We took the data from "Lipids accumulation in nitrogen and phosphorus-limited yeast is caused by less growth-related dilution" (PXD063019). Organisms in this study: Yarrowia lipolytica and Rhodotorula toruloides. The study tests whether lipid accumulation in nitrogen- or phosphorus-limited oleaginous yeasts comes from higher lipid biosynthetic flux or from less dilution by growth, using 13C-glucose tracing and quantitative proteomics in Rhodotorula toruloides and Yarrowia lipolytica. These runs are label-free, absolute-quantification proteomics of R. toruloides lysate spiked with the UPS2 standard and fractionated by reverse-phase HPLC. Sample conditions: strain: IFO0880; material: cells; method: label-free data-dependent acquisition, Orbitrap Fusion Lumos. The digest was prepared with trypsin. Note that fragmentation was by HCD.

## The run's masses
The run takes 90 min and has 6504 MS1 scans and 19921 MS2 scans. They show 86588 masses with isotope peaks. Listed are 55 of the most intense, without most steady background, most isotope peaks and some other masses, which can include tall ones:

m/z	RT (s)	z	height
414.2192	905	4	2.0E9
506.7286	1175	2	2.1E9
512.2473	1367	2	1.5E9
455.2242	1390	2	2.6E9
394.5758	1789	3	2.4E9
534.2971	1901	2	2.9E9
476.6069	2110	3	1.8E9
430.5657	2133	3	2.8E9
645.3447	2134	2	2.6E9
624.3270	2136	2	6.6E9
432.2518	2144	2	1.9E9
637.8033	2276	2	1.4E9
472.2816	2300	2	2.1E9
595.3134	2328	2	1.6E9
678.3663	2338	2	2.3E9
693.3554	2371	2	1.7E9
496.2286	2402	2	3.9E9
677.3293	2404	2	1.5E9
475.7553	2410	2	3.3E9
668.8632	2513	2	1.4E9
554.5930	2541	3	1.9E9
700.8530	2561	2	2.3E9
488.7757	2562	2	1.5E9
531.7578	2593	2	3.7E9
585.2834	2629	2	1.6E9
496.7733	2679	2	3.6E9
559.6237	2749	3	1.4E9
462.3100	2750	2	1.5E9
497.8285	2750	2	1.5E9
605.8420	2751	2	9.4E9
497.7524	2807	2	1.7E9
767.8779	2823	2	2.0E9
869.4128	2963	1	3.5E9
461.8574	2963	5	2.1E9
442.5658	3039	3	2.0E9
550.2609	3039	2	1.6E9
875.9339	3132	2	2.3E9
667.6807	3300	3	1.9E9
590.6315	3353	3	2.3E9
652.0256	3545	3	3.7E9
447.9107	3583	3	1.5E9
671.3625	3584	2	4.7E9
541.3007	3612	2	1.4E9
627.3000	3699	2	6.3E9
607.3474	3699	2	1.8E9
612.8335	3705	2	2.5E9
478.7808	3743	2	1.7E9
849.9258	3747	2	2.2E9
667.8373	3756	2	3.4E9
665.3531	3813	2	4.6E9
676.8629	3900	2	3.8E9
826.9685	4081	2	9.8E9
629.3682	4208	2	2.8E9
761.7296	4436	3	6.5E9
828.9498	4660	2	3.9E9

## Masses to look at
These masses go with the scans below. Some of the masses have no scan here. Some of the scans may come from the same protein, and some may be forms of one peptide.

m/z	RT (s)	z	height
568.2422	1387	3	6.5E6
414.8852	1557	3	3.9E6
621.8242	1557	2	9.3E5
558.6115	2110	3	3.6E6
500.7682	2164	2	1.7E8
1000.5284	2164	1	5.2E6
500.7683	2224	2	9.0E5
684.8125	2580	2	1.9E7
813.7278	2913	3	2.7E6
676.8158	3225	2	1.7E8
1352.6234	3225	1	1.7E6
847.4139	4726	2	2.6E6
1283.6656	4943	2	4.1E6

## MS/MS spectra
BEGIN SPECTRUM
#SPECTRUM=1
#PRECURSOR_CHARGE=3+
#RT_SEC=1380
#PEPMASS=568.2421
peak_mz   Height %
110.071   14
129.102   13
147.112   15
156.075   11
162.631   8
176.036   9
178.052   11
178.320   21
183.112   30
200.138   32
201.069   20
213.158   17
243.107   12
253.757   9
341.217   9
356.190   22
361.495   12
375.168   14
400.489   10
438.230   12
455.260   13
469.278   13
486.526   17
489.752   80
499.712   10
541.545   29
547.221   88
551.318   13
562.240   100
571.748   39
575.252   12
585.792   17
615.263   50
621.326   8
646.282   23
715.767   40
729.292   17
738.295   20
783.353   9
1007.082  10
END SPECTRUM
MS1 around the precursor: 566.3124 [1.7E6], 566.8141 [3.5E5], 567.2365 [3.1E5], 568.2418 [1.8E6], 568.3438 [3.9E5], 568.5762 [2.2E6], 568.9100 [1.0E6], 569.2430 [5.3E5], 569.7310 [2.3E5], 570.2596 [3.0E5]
Likeliest peptide: none found

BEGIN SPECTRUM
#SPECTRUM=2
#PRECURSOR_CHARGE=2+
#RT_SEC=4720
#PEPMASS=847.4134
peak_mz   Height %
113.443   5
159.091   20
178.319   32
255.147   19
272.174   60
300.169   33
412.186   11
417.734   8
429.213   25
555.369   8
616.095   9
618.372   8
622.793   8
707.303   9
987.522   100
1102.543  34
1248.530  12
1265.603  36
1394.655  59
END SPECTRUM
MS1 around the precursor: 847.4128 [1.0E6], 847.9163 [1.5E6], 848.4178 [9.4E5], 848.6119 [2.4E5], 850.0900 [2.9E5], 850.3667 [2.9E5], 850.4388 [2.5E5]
Likeliest peptide: WLEYDPSNATAWIK [highly likely]
Source protein: Pre-mRNA-splicing factor CLF1 (Rt10032_c03g1578, A0A511KB38)
Interpreted peaks: 987.52 [y9+]; 1102.54 [y10+]; 1265.60 [y11+]; 1394.66 [y12+]; 300.17 [b2+]; 429.21 [b3+]; 707.30 [b5+]; 1248.53 [b11+]; 272.17 [a2+]; 159.09 [immonium W]

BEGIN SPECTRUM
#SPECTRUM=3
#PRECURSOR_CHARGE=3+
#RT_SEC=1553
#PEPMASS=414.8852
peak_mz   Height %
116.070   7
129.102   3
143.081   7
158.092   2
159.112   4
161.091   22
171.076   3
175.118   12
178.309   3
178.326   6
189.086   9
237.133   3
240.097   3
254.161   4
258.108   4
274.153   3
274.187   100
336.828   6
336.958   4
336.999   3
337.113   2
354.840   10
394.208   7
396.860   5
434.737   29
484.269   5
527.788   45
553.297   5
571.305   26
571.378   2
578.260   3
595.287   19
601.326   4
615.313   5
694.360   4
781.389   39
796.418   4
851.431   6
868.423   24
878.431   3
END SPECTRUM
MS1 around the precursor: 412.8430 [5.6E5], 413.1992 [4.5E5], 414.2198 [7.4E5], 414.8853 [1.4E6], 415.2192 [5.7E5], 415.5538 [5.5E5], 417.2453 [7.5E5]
Likeliest peptide: TSSVPRPEDVR [almost certain]
Source protein: Proteophosphoglycan ppg4 (FGENESH: predicted gene_9.208, A0A0K3CP82)
Interpreted peaks: 175.12 [y1+]; 274.19 [y2+]; 615.31 [y5+]; 434.74 [y7++]; 484.27 [y8++]; 527.79 [y9++]; 571.31 [y10++]; 189.09 [b2+]; 158.09 [y1-NH3+]; 851.43 [y7-NH3+]; 171.08 [b2-H2O+]; 258.11 [b3-H2O+]; 161.09 [a2+]; 254.16 [int PR]; 595.29 [int PRPED]

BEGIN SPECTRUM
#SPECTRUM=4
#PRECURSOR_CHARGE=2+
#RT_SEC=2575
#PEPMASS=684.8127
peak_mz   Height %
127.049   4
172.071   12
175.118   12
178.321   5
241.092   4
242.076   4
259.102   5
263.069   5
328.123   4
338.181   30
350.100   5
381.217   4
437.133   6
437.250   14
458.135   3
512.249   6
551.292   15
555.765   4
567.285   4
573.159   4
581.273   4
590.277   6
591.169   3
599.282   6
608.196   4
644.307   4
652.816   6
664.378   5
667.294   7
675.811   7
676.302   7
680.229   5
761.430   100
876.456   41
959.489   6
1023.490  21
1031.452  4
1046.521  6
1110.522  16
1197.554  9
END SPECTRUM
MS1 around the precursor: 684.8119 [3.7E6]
Likeliest peptide: GNSSM(ox)DPLNVYR [almost certain]
Source protein: RHTO0S03e11672g1_1 (RHTO0S_03e11672g, A0A061AM70)
Interpreted peaks: 175.12 [y1+]; 338.18 [y2+]; 437.25 [y3+]; 551.29 [y4+]; 664.38 [y5+]; 761.43 [y6+]; 381.22 [y6++]; 876.46 [y7+]; 1023.49 [y8+]; 512.25 [y8++]; 1110.52 [y9+]; 555.77 [y9++]; 1197.55 [y10+]; 599.28 [y10++]; 172.07 [b2+]; 259.10 [b3+]; 608.20 [b6+]; 1031.45 [b10+]; 959.49 [y8-CH4SO+]; 1046.52 [y9-CH4SO+]; 567.29 [y10-CH4SO++]; 590.28 [y10-H2O++]; 241.09 [b3-H2O+]; 242.08 [b3-NH3+]; 328.12 [b4-H2O+]; 591.17 [b6-NH3+]; 652.82 [parent-CH4SO++]; 675.81 [parent-H2O++]; 676.30 [parent-NH3++]; 263.07 [int M(ox)D]; 350.10 [int SM(ox)D]; 437.13 [int SSM(ox)D]

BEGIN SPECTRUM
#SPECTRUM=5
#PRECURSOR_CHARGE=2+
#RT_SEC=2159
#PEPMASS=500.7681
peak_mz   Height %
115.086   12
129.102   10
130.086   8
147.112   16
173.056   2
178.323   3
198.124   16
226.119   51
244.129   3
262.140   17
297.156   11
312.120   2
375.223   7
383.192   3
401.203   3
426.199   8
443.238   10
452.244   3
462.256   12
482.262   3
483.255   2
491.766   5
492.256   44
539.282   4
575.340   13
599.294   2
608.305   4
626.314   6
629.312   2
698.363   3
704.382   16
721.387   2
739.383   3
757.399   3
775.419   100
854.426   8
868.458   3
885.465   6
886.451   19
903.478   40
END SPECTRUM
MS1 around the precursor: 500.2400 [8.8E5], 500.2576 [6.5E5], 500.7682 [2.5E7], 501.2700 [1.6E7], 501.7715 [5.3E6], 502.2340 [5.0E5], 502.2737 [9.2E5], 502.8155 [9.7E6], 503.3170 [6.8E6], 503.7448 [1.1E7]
Likeliest peptide: PQAELSLDK [almost certain]
Source protein: RHTO0S03e11672g1_1 (RHTO0S_03e11672g, A0A061AM70)
Interpreted peaks: 147.11 [y1+]; 262.14 [y2+]; 375.22 [y3+]; 462.26 [y4+]; 575.34 [y5+]; 704.38 [y6+]; 775.42 [y7+]; 903.48 [y8+]; 452.24 [y8++]; 226.12 [b2+]; 297.16 [b3+]; 426.20 [b4+]; 539.28 [b5+]; 626.31 [b6+]; 854.43 [b8+]; 129.10 [y1-H2O+]; 130.09 [y1-NH3+]; 244.13 [y2-H2O+]; 885.47 [y8-H2O+]; 886.45 [y8-NH3+]; 443.24 [y8-H2O++]; 608.31 [b6-H2O+]; 721.39 [b7-H2O+]; 198.12 [a2+]; 491.77 [parent-H2O++]; 492.26 [parent-NH3++]; 401.20 [int AELS]

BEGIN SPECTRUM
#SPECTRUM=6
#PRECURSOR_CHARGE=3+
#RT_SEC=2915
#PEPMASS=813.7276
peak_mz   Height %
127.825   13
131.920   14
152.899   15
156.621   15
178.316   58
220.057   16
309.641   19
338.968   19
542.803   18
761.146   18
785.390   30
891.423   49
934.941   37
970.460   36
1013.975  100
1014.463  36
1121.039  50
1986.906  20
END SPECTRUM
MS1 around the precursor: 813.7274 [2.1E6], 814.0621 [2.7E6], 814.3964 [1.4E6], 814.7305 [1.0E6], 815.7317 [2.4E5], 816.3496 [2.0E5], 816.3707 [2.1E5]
Likeliest peptide: TPTLSASPSFTSDRLNESQGSTR [about even]
Source protein: Uncharacterized protein (FGENESH: predicted gene_5.415, A0A0K3CB81), if the peptide is right
Interpreted peaks: 891.42 [y16++]; 934.94 [y17++]; 970.46 [y18++]; 1013.98 [y19++]; 1121.04 [y21++]

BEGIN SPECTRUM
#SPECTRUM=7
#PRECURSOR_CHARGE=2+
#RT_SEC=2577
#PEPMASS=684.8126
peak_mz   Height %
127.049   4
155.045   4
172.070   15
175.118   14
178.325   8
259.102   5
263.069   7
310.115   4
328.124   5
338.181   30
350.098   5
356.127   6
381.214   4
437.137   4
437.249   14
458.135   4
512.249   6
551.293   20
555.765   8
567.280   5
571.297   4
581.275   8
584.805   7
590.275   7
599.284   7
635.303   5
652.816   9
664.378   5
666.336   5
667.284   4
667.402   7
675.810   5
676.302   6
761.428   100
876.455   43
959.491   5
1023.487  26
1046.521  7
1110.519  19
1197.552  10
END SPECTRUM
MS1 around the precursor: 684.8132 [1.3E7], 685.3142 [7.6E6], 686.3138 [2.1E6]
The same precursor as scan 4 and at about the same time. The peaks in common include scan 4's y6++, y7+, y8+, y8++, y9+, y9++, y10+ and y10++.
Likeliest peptide: GNSSM(ox)DPLNVYR [almost certain]
Source protein: RHTO0S03e11672g1_1 (RHTO0S_03e11672g, A0A061AM70)
Interpreted peaks: 175.12 [y1+]; 338.18 [y2+]; 437.25 [y3+]; 551.29 [y4+]; 664.38 [y5+]; 761.43 [y6+]; 381.21 [y6++]; 876.46 [y7+]; 1023.49 [y8+]; 512.25 [y8++]; 1110.52 [y9+]; 555.77 [y9++]; 1197.55 [y10+]; 599.28 [y10++]; 172.07 [b2+]; 259.10 [b3+]; 959.49 [y8-CH4SO+]; 1046.52 [y9-CH4SO+]; 567.28 [y10-CH4SO++]; 590.28 [y10-H2O++]; 155.05 [b2-NH3+]; 328.12 [b4-H2O+]; 652.82 [parent-CH4SO++]; 675.81 [parent-H2O++]; 676.30 [parent-NH3++]; 263.07 [int M(ox)D]; 350.10 [int SM(ox)D]

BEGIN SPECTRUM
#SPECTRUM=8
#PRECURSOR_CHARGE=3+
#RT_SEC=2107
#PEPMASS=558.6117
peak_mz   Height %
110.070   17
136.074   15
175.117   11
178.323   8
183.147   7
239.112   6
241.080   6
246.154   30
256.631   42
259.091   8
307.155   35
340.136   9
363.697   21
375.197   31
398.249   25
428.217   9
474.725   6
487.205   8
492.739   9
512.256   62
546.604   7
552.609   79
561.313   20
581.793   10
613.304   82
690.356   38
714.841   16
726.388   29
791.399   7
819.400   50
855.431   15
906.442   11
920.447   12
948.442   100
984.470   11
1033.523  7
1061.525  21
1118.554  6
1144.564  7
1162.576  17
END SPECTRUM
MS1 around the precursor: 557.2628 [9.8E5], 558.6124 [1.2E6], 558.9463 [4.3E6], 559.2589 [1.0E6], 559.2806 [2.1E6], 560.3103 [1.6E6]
Likeliest peptide: RLQYEEELTHEAR [almost certain]
Source protein: Pre-mRNA-splicing factor CLF1 (Rt10032_c03g1578, A0A511KB38)
Interpreted peaks: 175.12 [y1+]; 246.15 [y2+]; 375.20 [y3+]; 512.26 [y4+]; 256.63 [y4++]; 613.30 [y5+]; 307.16 [y5++]; 726.39 [y6+]; 363.70 [y6++]; 855.43 [y7+]; 428.22 [y7++]; 984.47 [y8+]; 492.74 [y8++]; 398.25 [b3+]; 561.31 [b4+]; 690.36 [b5+]; 819.40 [b6+]; 948.44 [b7+]; 474.73 [b7++]; 1061.53 [b8+]; 1162.58 [b9+]; 581.79 [b9++]; 714.84 [b11++]; 1144.56 [b9-H2O+]; 791.40 [a6+]; 920.45 [a7+]; 1033.52 [a8+]; 552.61 [parent-H2O+++]; 239.11 [int TH]; 241.08 [int EE-H2O]; 259.09 [int EE]; 110.07 [immonium H]; 136.07 [immonium Y]

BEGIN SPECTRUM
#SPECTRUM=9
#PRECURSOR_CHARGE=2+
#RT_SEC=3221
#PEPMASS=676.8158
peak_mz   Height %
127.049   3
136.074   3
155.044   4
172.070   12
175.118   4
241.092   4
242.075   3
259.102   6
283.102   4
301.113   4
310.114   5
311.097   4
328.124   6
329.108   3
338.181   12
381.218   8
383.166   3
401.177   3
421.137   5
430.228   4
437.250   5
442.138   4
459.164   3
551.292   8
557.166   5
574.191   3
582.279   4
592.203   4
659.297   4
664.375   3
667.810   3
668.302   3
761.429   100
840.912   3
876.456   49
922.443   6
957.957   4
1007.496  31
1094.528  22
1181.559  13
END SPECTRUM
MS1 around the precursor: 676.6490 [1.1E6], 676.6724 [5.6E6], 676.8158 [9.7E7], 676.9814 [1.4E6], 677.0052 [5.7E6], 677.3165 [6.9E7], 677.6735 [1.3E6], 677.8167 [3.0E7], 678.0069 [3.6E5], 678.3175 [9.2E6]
Against scan 7, this peptide measures about 15.99 Da lighter. The peaks in common include scan 7's y1+, y2+, y3+, y4+, y5+, y6+, y6++ and y7+. Moved by the same mass: that scan's y8+ to 1007.50, y9+ to 1094.53, y10+ to 1181.56.
Likeliest peptide: GNSSMDPLNVYR [almost certain]
Source protein: RHTO0S03e11672g1_1 (RHTO0S_03e11672g, A0A061AM70)
Interpreted peaks: 175.12 [y1+]; 338.18 [y2+]; 437.25 [y3+]; 551.29 [y4+]; 664.38 [y5+]; 761.43 [y6+]; 381.22 [y6++]; 876.46 [y7+]; 1007.50 [y8+]; 1094.53 [y9+]; 1181.56 [y10+]; 172.07 [b2+]; 259.10 [b3+]; 592.20 [b6+]; 582.28 [y10-H2O++]; 155.04 [b2-NH3+]; 241.09 [b3-H2O+]; 242.08 [b3-NH3+]; 328.12 [b4-H2O+]; 329.11 [b4-NH3+]; 459.16 [b5-H2O+]; 574.19 [b6-H2O+]; 667.81 [parent-H2O++]; 668.30 [parent-NH3++]; 421.14 [int SSMD]; 136.07 [immonium Y]

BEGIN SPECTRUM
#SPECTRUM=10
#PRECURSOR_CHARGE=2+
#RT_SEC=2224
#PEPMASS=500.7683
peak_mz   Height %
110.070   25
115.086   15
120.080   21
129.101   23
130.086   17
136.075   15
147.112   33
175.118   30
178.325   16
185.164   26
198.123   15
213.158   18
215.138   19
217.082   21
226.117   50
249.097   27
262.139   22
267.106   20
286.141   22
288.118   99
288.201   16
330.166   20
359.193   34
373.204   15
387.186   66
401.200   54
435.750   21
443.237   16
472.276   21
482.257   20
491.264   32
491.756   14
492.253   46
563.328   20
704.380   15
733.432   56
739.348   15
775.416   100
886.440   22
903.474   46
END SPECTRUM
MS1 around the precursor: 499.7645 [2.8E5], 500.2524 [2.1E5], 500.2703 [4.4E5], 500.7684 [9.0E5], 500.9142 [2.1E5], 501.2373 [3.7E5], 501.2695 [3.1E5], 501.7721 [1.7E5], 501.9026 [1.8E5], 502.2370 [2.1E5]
The same precursor as scan 5. The peaks in common include that scan's b2+, y1+, y2+, y6+, y7+ and y8+.
Likeliest peptide: PQAELSLDK [almost certain]
Source protein: RHTO0S03e11672g1_1 (RHTO0S_03e11672g, A0A061AM70)
Interpreted peaks: 147.11 [y1+]; 262.14 [y2+]; 704.38 [y6+]; 775.42 [y7+]; 903.47 [y8+]; 226.12 [b2+]; 129.10 [y1-H2O+]; 130.09 [y1-NH3+]; 886.44 [y8-NH3+]; 443.24 [y8-H2O++]; 198.12 [a2+]; 491.76 [parent-H2O++]; 492.25 [parent-NH3++]; 330.17 [int ELS]; 401.20 [int AELS]

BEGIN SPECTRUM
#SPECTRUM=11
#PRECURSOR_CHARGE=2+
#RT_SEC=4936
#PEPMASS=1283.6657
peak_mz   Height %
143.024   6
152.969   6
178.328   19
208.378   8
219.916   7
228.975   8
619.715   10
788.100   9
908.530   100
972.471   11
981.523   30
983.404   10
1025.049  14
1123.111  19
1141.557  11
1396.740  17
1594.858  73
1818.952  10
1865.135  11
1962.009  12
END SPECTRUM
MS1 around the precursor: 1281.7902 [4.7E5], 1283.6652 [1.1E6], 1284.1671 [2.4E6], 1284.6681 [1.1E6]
Likeliest peptide: SSFPVSPAAQPTPDYLPPGLGLAQR [highly likely]
Source protein: Proteophosphoglycan ppg4 (FGENESH: predicted gene_9.208, A0A0K3CP82)
Interpreted peaks: 908.53 [y9+]; 1396.74 [y13+]; 1594.86 [y15+]; 1962.01 [y19+]; 981.52 [y19++]; 1025.05 [y20++]; 1123.11 [y22++]; 972.47 [b10+]

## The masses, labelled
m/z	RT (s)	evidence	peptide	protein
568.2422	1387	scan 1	unknown	-
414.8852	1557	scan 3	TSSVPRPEDVR	Proteophosphoglycan ppg4 (A0A0K3CP82)
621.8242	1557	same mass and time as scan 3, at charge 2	TSSVPRPEDVR	Proteophosphoglycan ppg4 (A0A0K3CP82)
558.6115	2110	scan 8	RLQYEEELTHEAR	Pre-mRNA-splicing factor CLF1 (A0A511KB38)
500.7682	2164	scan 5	PQAELSLDK	RHTO0S03e11672g1_1 (A0A061AM70)
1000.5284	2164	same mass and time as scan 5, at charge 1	PQAELSLDK	RHTO0S03e11672g1_1 (A0A061AM70)
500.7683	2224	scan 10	PQAELSLDK	RHTO0S03e11672g1_1 (A0A061AM70)
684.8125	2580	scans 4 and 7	GNSSM(ox)DPLNVYR	RHTO0S03e11672g1_1 (A0A061AM70)
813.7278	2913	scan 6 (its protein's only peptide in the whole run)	TPTLSASPSFTSDRLNESQGSTR (uncertain)	Uncharacterized protein (A0A0K3CB81), if the peptide is right (rests on one peptide)
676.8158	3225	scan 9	GNSSMDPLNVYR	RHTO0S03e11672g1_1 (A0A061AM70)
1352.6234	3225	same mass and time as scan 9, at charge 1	GNSSMDPLNVYR	RHTO0S03e11672g1_1 (A0A061AM70)
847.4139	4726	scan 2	WLEYDPSNATAWIK	Pre-mRNA-splicing factor CLF1 (A0A511KB38)
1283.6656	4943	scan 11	SSFPVSPAAQPTPDYLPPGLGLAQR	Proteophosphoglycan ppg4 (A0A0K3CP82)

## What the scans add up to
- Scans 2 and 8: 2 peptides of Pre-mRNA-splicing factor CLF1 (Rt10032_c03g1578, A0A511KB38). These scans cover residues 310-322 and 473-486 of its 745 residues.
- Scans 3 and 11: 2 peptides of Proteophosphoglycan ppg4 (FGENESH: predicted gene_9.208, A0A0K3CP82). These scans cover residues 39-63 and 74-84 of its 459 residues.
- Scans 4, 5, 7, 9 and 10: 2 peptides of RHTO0S03e11672g1_1 (RHTO0S_03e11672g, A0A061AM70). These scans cover residues 88-96 and 213-224 of its 422 residues.